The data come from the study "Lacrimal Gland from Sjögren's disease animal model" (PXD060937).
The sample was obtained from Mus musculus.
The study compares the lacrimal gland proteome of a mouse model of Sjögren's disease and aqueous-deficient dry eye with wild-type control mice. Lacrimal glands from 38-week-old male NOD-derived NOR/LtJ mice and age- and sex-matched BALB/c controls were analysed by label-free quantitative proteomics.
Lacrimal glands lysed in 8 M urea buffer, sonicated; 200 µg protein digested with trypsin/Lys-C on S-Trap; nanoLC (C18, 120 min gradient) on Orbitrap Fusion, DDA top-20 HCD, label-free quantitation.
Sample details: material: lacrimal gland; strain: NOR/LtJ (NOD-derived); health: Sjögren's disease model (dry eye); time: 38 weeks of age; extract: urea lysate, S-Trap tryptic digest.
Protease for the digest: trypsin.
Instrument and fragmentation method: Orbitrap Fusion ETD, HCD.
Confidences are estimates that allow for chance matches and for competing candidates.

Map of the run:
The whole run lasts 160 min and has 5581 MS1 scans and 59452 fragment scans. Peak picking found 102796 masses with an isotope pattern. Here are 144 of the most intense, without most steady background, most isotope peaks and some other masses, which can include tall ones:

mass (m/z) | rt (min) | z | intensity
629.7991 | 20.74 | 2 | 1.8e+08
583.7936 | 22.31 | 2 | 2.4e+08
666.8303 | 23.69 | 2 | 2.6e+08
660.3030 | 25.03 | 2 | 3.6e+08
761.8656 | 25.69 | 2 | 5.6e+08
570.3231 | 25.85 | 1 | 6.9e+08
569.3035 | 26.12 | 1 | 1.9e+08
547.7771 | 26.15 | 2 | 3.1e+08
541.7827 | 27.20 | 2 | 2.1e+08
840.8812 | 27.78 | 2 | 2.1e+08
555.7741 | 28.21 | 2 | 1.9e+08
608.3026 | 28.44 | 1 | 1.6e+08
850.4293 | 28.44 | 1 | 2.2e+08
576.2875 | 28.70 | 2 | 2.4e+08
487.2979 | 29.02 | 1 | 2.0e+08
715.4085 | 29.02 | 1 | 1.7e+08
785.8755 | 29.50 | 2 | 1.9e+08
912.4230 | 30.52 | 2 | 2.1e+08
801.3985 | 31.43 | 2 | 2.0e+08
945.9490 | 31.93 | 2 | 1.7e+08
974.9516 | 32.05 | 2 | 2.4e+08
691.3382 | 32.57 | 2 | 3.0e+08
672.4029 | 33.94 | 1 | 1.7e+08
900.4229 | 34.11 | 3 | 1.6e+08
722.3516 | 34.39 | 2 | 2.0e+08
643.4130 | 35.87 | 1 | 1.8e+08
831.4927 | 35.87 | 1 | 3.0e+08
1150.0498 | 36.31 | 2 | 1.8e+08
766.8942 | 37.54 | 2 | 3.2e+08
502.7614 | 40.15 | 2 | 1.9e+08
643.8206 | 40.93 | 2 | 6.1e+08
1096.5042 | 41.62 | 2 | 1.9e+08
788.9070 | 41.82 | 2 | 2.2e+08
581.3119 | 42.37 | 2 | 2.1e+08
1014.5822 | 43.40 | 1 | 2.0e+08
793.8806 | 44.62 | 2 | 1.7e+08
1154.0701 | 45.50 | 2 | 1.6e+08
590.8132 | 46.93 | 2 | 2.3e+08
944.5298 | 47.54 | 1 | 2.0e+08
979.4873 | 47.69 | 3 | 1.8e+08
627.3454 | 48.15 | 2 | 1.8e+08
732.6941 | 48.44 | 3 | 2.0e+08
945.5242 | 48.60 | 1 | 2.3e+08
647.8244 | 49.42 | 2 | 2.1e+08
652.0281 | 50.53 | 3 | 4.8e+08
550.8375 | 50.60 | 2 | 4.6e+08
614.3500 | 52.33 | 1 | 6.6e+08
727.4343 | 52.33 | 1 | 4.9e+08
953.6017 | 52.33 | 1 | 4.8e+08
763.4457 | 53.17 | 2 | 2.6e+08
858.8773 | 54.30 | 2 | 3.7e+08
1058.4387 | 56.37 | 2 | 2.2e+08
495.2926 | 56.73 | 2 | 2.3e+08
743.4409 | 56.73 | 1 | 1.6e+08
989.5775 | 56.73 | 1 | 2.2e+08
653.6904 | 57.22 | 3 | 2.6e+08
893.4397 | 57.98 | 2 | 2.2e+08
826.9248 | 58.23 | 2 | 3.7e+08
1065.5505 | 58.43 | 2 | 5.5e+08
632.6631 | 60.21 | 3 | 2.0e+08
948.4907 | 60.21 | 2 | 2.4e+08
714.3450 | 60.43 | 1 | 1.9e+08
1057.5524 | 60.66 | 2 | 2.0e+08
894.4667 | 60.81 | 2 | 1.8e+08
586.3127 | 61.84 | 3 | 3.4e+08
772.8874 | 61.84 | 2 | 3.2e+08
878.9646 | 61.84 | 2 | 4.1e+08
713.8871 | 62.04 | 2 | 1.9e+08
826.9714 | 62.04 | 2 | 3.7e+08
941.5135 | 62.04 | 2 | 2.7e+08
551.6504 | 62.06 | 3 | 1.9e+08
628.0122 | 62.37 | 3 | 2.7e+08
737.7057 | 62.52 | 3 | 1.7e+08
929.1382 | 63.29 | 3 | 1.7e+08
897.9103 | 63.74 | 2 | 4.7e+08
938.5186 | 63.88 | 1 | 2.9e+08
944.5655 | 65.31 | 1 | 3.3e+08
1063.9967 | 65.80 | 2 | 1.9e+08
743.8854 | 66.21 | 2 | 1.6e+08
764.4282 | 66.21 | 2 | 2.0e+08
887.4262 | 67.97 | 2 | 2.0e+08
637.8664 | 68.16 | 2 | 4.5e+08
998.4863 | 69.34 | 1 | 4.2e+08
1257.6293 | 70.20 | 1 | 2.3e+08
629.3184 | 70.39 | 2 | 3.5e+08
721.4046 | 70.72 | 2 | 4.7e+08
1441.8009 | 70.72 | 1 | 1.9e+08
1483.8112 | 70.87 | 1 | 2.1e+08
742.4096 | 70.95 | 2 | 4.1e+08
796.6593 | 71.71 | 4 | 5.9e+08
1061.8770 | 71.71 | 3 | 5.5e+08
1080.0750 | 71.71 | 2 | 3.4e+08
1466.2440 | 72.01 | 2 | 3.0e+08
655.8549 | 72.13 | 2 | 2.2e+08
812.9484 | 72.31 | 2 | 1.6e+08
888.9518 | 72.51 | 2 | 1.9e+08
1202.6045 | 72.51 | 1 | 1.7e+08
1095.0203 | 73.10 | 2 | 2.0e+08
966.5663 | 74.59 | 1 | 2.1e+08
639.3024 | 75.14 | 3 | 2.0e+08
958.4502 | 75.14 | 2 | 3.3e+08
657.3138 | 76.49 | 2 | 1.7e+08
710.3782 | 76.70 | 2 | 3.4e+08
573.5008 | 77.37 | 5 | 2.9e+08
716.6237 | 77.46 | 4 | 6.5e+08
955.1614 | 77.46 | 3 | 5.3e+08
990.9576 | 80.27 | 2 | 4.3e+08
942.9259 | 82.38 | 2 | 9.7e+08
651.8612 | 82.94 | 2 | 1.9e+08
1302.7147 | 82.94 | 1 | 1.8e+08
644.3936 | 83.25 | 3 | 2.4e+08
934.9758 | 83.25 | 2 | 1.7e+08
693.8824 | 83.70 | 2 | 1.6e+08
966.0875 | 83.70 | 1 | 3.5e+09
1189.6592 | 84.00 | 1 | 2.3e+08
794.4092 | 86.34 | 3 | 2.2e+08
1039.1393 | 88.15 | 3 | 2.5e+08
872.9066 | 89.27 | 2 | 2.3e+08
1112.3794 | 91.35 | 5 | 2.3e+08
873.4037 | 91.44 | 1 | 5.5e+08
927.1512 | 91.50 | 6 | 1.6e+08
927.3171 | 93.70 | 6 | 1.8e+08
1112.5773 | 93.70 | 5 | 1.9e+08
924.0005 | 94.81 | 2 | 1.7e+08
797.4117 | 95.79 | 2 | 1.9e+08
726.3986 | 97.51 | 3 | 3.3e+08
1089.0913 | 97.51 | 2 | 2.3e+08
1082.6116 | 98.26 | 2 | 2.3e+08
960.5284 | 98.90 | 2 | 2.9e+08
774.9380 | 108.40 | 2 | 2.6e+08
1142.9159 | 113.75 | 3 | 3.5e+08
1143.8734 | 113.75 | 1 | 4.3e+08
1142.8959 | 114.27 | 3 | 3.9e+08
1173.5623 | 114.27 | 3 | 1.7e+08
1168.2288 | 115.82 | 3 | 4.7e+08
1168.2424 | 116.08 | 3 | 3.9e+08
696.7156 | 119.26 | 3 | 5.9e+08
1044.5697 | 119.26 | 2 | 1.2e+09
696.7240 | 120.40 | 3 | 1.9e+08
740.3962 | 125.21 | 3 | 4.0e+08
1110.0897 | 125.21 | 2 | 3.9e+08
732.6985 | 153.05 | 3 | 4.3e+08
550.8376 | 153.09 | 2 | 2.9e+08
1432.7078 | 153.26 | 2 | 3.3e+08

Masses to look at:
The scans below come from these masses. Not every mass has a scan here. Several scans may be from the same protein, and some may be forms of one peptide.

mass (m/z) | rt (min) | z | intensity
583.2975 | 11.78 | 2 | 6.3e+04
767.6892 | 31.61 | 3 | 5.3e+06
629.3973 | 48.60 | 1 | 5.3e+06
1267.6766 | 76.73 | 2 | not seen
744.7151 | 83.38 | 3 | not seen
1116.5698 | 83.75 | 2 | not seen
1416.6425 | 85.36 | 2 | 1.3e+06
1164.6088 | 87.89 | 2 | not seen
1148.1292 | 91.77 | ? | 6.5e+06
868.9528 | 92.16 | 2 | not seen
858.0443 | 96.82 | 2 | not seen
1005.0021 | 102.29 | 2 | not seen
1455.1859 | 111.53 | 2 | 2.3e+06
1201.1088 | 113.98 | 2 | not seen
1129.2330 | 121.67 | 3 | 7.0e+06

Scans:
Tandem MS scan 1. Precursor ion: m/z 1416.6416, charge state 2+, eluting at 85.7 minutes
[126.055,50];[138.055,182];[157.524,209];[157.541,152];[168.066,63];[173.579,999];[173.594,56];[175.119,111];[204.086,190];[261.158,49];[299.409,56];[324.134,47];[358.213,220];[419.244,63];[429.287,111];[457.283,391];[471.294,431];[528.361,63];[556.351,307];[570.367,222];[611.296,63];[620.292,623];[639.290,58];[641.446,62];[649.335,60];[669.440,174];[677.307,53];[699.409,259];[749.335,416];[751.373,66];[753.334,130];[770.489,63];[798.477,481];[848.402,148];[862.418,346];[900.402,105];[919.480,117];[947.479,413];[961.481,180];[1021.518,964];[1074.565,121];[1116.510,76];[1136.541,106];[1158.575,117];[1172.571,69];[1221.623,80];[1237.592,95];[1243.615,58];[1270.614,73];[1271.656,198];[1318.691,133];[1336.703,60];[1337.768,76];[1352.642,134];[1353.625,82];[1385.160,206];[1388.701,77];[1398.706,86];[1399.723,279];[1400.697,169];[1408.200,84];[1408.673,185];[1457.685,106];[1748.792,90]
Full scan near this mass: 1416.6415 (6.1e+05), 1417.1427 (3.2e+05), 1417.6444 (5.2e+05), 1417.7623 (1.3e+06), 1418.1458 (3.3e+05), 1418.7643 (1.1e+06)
Best match: LDWSHNFTNM[Oxidation]LGYTDPQFTELMR (90%)
Annotated peaks: 175.119 y1; 419.244 y3; 649.335 y5; 1021.518 y8; 1136.541 y9; 1237.592 y10; 1457.685 y12; 639.290 b5; 753.334 b6; 900.402 b7; 611.296 a5

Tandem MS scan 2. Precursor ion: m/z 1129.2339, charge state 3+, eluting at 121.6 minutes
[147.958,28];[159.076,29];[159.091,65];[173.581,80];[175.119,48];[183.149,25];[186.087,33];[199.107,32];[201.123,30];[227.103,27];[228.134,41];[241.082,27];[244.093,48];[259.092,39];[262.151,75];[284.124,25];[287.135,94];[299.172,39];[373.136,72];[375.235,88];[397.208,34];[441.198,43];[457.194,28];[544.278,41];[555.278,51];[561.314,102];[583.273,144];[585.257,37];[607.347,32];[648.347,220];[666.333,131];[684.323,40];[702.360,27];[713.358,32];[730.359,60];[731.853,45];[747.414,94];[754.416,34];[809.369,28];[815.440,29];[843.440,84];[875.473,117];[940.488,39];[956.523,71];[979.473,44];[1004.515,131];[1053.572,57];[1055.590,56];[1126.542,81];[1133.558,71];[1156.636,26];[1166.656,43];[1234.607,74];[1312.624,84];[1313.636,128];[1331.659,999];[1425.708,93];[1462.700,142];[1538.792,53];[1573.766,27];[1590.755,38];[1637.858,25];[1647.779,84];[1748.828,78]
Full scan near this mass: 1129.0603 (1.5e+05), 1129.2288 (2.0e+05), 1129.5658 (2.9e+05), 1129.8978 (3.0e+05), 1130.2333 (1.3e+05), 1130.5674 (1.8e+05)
Best match: GGEEPLPEGLFWLLVTGQMPTEEQVSWLSR (99%)
Annotated peaks: 175.119 y1; 262.151 y2; 375.235 y3; 561.314 y4; 648.347 y5; 747.414 y6; 875.473 y7; 1004.515 y8; 1133.558 y9; 1234.607 y10; 1331.659 y11; 666.333 y11^2; 1462.700 y12; 731.853 y12^2; 1590.755 y13; 1647.779 y14; 1748.828 y15; 244.093 b3; 373.136 b4; 583.273 b6; 809.369 b8; 979.473 b10; 1126.542 b11; 1312.624 b12; 1425.708 b13; 1538.792 b14; 1637.858 b15; 555.278 a6; 159.076 internal TG; 186.087 internal GQ; 199.107 internal PT; 201.123 internal VT; 227.103 internal EP; 228.134 internal QV; 241.082 internal EE-H2O; 259.092 internal EE; 284.124 internal PEG; 287.135 internal TGQ; 397.208 internal LPEG; 457.194 internal PTEE; 544.278 internal PEGLF; 607.347 internal PLPEGL; 684.323 internal PTEEQV; 730.359 internal PEGLFW; 159.091 immonium W; 1313.636 b12 iso1

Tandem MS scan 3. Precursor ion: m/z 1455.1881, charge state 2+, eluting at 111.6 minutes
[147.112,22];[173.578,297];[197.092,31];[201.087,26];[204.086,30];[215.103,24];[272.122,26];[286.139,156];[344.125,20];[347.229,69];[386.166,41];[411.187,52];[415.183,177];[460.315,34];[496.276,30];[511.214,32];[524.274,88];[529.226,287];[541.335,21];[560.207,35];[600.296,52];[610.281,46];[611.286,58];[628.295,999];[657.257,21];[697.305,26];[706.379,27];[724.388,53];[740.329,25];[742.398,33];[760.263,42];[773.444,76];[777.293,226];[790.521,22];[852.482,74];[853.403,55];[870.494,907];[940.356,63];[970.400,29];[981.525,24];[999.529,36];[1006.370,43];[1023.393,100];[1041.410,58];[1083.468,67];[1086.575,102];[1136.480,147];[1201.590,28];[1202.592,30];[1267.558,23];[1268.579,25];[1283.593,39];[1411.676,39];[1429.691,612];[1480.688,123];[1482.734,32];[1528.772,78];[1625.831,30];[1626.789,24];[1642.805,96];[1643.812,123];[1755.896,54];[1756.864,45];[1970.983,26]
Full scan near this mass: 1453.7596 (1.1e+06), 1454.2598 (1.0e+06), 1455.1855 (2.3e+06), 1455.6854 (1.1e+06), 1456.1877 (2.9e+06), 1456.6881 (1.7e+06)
Best match: [Acetyl]-TAAENVC[Methylthio]YTLINVPMDSEPPSEISLK (99%)
Annotated peaks: 147.112 y1; 347.229 y3; 460.315 y4; 773.444 y7; 870.494 y8; 999.529 y9; 1086.575 y10; 1201.590 y11; 1429.691 y13; 1528.772 y14; 1642.805 y15; 1755.896 y16; 215.103 b2; 286.139 b3; 415.183 b4; 529.226 b5; 628.295 b6; 777.293 b7; 940.356 b8; 1041.410 b9; 1267.558 b11; 1480.688 b13; 852.482 y8-H2O; 981.525 y9-H2O; 1411.676 y13-H2O; 197.092 b2-H2O; 511.214 b5-H2O; 610.281 b6-H2O; 760.263 b7-NH3; 1023.393 b9-H2O; 1136.480 b10-H2O; 600.296 a6; 201.087 internal AE; 386.166 internal AAEN; 411.187 internal SEPP; 524.274 internal PPSEI; 560.207 internal PMDSE; 657.257 internal PMDSEP; 1202.592 y11 iso1; 1643.812 y15 iso1

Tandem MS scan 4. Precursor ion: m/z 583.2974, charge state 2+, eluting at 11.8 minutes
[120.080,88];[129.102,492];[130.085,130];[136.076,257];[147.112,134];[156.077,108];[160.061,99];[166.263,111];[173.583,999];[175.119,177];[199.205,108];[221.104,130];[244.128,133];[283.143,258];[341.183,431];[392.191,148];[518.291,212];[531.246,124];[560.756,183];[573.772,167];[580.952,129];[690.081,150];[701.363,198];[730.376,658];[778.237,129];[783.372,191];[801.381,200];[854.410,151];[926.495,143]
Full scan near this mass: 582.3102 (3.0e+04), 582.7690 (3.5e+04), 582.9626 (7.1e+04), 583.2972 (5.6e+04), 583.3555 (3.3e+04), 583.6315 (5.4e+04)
Best match: none found

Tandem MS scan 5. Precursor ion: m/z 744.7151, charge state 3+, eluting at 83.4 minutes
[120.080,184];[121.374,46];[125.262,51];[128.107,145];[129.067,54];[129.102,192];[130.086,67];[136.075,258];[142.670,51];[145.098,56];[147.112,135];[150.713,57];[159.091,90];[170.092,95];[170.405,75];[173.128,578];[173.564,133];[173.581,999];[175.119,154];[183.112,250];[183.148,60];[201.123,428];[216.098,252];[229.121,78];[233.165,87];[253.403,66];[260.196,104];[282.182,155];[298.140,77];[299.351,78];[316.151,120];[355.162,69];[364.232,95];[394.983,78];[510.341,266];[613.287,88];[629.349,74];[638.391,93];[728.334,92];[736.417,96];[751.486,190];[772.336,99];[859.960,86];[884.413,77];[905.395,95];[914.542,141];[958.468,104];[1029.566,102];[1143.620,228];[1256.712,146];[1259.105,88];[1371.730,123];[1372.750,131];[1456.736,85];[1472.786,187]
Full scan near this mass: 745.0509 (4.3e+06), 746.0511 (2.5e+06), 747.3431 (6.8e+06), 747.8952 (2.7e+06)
Best match: VTVNTNMTDLNDYLQHILK (99%)
Annotated peaks: 147.112 y1; 260.196 y2; 510.341 y4; 638.391 y5; 751.486 y6; 914.542 y7; 1029.566 y8; 1143.620 y9; 1256.712 y10; 1371.730 y11; 1472.786 y12; 201.123 b2; 129.102 y1-H2O; 130.086 y1-NH3; 958.468 y16-NH3^2; 183.112 b2-H2O; 282.182 b3-H2O; 173.128 a2; 216.098 internal NT; 364.232 internal HIL; 136.075 immonium Y

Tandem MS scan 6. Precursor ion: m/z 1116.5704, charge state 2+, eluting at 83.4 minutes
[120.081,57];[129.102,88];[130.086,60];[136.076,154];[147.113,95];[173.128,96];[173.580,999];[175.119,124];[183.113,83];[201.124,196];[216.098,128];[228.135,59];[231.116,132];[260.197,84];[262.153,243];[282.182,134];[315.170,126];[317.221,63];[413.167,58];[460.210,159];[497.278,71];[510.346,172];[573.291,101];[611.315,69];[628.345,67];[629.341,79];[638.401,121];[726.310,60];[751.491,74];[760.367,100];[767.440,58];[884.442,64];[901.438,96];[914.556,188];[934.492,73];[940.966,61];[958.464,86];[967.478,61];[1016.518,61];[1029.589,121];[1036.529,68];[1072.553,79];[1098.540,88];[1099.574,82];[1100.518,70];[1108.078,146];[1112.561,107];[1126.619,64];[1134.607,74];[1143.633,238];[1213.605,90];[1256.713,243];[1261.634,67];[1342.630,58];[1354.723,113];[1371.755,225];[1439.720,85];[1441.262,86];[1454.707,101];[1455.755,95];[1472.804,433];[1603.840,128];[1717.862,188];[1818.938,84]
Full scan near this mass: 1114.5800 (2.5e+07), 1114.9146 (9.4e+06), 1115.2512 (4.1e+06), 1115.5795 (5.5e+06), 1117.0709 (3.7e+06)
Same neutral mass as scan 5, at another charge and at about the same time. Recurring here: scan 5's y5, y6, y7, y8, y9, y10, y11 and y12.
Best match: VTVNTNMTDLNDYLQHILK (99%)
Annotated peaks: 147.113 y1; 260.197 y2; 510.346 y4; 638.401 y5; 751.491 y6; 914.556 y7; 1029.589 y8; 1143.633 y9; 1256.713 y10; 1371.755 y11; 1472.804 y12; 1603.840 y13; 1717.862 y14; 1818.938 y15; 1016.518 y17^2; 201.124 b2; 629.341 b6; 760.367 b7; 129.102 y1-H2O; 130.086 y1-NH3; 1126.619 y9-NH3; 1354.723 y11-NH3; 1455.755 y12-NH3; 901.438 y15-NH3^2; 958.464 y16-NH3^2; 183.113 b2-H2O; 282.182 b3-H2O; 497.278 b5-H2O; 611.315 b6-H2O; 173.128 a2; 1108.078 p-NH3^2; 216.098 internal NT; 228.135 internal LN; 315.170 internal TVN; 136.076 immonium Y

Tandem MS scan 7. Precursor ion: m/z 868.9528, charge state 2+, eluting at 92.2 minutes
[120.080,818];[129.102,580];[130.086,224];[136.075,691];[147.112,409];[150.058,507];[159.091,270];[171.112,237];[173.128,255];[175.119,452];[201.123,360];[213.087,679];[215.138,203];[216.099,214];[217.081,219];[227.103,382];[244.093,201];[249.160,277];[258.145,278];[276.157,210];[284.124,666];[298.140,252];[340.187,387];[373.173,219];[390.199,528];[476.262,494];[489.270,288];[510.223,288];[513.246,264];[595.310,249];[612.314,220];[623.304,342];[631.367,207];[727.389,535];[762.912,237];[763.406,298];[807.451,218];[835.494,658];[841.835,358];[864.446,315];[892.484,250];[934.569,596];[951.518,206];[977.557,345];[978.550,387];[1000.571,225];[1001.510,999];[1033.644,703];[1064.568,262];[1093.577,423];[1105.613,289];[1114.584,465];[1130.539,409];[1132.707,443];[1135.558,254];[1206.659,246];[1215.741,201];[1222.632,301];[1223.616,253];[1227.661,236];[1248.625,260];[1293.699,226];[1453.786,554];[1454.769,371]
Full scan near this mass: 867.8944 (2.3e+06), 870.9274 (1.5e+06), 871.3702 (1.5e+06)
Best match: PDAPELIHDFLVNEK (90%)
Annotated peaks: 147.112 y1; 276.157 y2; 390.199 y3; 489.270 y4; 864.446 y7; 1001.510 y8; 1114.584 y9; 1227.661 y10; 1453.786 y12; 727.389 y12^2; 762.912 y13^2; 213.087 b2; 284.124 b3; 510.223 b5; 623.304 b6; 1135.558 b10; 1248.625 b11; 129.102 y1-H2O; 130.086 y1-NH3; 258.145 y2-H2O; 373.173 y3-NH3; 595.310 a6; 298.140 internal APE; 340.187 internal PEL; 513.246 internal IHDF; 120.080 immonium F

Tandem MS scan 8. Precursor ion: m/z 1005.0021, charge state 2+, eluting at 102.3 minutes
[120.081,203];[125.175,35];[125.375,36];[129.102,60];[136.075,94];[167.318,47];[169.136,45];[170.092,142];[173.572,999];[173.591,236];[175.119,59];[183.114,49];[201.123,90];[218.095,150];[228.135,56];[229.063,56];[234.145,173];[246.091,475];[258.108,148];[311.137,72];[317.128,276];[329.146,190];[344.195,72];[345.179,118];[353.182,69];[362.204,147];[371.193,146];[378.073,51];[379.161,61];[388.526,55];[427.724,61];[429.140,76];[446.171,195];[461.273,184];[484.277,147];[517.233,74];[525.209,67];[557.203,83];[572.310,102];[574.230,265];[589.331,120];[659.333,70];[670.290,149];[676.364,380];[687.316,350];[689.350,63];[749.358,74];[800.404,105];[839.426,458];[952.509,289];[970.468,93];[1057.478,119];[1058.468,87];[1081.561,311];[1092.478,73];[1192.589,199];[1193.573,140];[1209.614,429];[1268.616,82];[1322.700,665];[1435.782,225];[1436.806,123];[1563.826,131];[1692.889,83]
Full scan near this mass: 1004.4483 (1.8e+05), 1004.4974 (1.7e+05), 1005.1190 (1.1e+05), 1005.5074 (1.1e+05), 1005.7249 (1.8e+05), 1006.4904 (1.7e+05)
Best match: NMAEQIIQEIYSQVQSK (99%)
Annotated peaks: 234.145 y2; 362.204 y3; 461.273 y4; 589.331 y5; 676.364 y6; 839.426 y7; 952.509 y8; 1081.561 y9; 1209.614 y10; 1322.700 y11; 1435.782 y12; 1563.826 y13; 1692.889 y14; 246.091 b2; 317.128 b3; 446.171 b4; 574.230 b5; 687.316 b6; 800.404 b7; 129.102 y1-H2O; 344.195 y3-H2O; 345.179 y3-NH3; 572.310 y5-NH3; 659.333 y6-NH3; 1192.589 y10-NH3; 229.063 b2-NH3; 429.140 b4-NH3; 557.203 b5-NH3; 670.290 b6-NH3; 218.095 a2; 228.135 internal QV; 258.108 internal EQ; 311.137 internal AEQ-H2O; 329.146 internal AEQ; 353.182 internal EQI-H2O; 371.193 internal EQI; 379.161 internal YSQ; 484.277 internal EQII; 136.075 immonium Y

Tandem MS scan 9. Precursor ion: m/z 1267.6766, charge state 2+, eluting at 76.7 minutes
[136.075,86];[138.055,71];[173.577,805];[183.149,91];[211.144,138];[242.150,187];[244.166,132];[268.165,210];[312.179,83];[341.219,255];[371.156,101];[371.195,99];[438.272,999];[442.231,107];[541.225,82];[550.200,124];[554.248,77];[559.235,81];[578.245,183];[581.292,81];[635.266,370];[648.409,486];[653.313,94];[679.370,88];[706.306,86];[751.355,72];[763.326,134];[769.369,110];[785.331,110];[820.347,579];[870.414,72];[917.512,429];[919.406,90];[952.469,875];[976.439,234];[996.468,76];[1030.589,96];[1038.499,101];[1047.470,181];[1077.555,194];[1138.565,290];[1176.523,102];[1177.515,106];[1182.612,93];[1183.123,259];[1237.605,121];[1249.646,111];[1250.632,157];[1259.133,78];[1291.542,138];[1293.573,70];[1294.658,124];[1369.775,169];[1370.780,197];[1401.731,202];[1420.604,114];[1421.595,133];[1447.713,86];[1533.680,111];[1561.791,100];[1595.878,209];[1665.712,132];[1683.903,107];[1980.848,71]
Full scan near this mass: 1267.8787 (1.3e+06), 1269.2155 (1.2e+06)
Best match: GIPLPTGDTSPEPELLPGDPLPPPK (90%)
Annotated peaks: 244.166 y2; 341.219 y3; 438.272 y4; 648.409 y6; 917.512 y9; 1030.589 y10; 1369.775 y13; 1595.878 y15; 1077.555 y21^2; 268.165 b3; 371.156 internal PTGD; 559.235 internal PTGDTS; 581.292 internal PLPTGD; 679.370 internal PEPELL; 1370.780 y13 iso1
Further peaks fit a co-eluting peptide: LQEALDAEMLEDEAGVGGAGPGGAC[Methylthio]K, charge 2, m/z 1267.57; its peaks: 242.150 b2; 371.195 b3; 442.231 b4; 578.245 y6; 635.266 y7; 706.306 y8; 763.326 y9; 820.347 y10; 976.439 y12; 1047.470 y13; 1176.523 y14; 1291.542 y15; 1533.680 y17

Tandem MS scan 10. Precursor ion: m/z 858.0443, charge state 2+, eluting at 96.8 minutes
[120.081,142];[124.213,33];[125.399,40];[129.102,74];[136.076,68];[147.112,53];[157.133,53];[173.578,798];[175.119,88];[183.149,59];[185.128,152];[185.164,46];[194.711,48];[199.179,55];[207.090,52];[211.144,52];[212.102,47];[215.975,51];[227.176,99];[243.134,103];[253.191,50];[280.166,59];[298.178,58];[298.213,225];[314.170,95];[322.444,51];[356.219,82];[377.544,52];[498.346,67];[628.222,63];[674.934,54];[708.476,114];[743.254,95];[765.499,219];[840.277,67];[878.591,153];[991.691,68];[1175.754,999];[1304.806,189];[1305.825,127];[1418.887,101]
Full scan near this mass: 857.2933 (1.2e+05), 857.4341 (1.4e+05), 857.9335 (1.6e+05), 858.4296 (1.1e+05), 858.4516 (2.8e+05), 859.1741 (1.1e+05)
Best match: LALLEPSILGPLPLLR (99%)
Annotated peaks: 175.119 y1; 498.346 y4; 708.476 y6; 765.499 y7; 878.591 y8; 1175.754 y11; 1304.806 y12; 185.128 b2; 298.213 b3; 157.133 a2; 183.149 internal PL-CO; 199.179 internal LL-CO; 211.144 internal PL; 227.176 internal LL; 243.134 internal LE; 280.166 internal PSI-H2O; 298.178 internal PSI; 356.219 internal LLE

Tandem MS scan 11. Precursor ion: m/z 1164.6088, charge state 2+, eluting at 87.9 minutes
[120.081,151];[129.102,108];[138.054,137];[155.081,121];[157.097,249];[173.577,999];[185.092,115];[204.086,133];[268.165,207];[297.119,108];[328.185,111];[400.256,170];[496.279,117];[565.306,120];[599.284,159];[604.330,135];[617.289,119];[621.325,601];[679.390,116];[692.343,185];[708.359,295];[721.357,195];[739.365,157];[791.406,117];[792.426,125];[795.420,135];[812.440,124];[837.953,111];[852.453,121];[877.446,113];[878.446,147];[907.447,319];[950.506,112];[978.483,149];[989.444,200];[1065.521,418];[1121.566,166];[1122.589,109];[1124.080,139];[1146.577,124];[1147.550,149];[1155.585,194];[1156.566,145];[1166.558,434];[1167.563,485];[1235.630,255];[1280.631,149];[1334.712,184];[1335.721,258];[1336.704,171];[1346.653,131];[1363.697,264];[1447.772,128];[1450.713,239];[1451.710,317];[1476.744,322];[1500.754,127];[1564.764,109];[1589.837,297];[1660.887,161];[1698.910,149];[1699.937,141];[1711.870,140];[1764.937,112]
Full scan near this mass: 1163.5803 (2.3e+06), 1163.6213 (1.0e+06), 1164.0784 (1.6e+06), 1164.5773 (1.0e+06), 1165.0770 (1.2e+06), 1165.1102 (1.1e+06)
Best match: GPLLDDGALLQAVSAGAASPEFTK (99%)
Annotated peaks: 621.325 y5; 708.359 y6; 907.447 y9; 978.483 y10; 1065.521 y11; 1235.630 y13; 1363.697 y14; 1476.744 y15; 1589.837 y16; 795.420 y16^2; 1660.887 y17; 155.081 b2; 268.165 b3; 496.279 b5; 739.365 b8; 852.453 b9; 129.102 y1-H2O; 1146.577 y12-H2O; 1147.550 y12-NH3; 1346.653 y14-NH3; 721.357 b8-H2O; 1155.585 p-H2O^2; 120.081 immonium F

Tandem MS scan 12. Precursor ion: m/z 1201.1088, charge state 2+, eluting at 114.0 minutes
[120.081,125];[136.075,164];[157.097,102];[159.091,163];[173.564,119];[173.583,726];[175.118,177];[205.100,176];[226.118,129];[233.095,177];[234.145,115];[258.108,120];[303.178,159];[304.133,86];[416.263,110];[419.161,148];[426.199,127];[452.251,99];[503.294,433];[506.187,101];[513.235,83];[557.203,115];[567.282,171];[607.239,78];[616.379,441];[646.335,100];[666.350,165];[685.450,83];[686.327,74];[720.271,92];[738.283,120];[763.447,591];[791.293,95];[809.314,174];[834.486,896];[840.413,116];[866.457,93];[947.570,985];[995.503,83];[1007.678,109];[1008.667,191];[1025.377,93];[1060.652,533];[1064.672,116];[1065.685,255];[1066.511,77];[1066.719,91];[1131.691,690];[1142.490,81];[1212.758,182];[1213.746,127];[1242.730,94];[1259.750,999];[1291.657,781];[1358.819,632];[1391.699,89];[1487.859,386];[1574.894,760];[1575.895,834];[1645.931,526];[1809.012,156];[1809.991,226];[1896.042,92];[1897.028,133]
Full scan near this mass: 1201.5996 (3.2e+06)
Best match: TMADSSYASEVQAILAFLSLQR (99%)
Annotated peaks: 175.118 y1; 303.178 y2; 416.263 y3; 503.294 y4; 616.379 y5; 763.447 y6; 834.486 y7; 947.570 y8; 1060.652 y9; 1131.691 y10; 1259.750 y11; 1358.819 y12; 1487.859 y13; 1574.894 y14; 1645.931 y15; 1896.042 y17; 233.095 b2; 304.133 b3; 419.161 b4; 506.187 b5; 1242.730 y11-NH3; 738.283 b7-H2O; 809.314 b8-H2O; 205.100 a2; 120.081 immonium F; 136.075 immonium Y; 1575.895 y14 iso1
Further peaks fit a co-eluting peptide: LGGDNTQLEAAEWLGLLGDEQVPQAESIVDAFSK, charge 3, m/z 1200.93; its peaks: 234.145 y2; 452.251 y4; 567.282 y5; 666.350 y6; 995.503 y9; 1291.657 y12

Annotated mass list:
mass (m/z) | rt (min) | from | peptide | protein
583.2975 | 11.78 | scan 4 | not assigned | -
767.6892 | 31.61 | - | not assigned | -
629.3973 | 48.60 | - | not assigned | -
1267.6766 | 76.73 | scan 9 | GIPLPTGDTSPEPELLPGDPLPPPK | Eif3g
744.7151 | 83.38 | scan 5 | VTVNTNMTDLNDYLQHILK | Copb1
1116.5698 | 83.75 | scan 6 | VTVNTNMTDLNDYLQHILK | Copb1
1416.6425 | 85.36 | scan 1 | LDWSHNFTNM[Oxidation]LGYTDPQFTELMR | Cs
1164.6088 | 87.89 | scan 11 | GPLLDDGALLQAVSAGAASPEFTK | Fam98a
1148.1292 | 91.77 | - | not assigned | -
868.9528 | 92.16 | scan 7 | PDAPELIHDFLVNEK | Copb1
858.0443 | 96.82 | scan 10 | LALLEPSILGPLPLLR | Lrrc26
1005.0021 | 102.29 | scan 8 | NMAEQIIQEIYSQVQSK | Tkt
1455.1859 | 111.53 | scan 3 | [Acetyl]-TAAENVC[Methylthio]YTLINVPMDSEPPSEISLK | Copb1
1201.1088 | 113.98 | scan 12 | TMADSSYASEVQAILAFLSLQR | Fermt3
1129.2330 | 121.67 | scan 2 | GGEEPLPEGLFWLLVTGQMPTEEQVSWLSR | Cs

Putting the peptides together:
- Scans 1 and 2: 2 peptides of Citrate synthase, mitochondrial (Cs, Q9CZU6). These scans cover residues 110-139 and 234-256 of its 464 residues.
- Scans 3, 5, 6 and 7: 3 peptides of Coatomer subunit beta (Copb1, Q9JIF7). These scans cover residues 2-27, 171-185 and 853-871 of its 953 residues.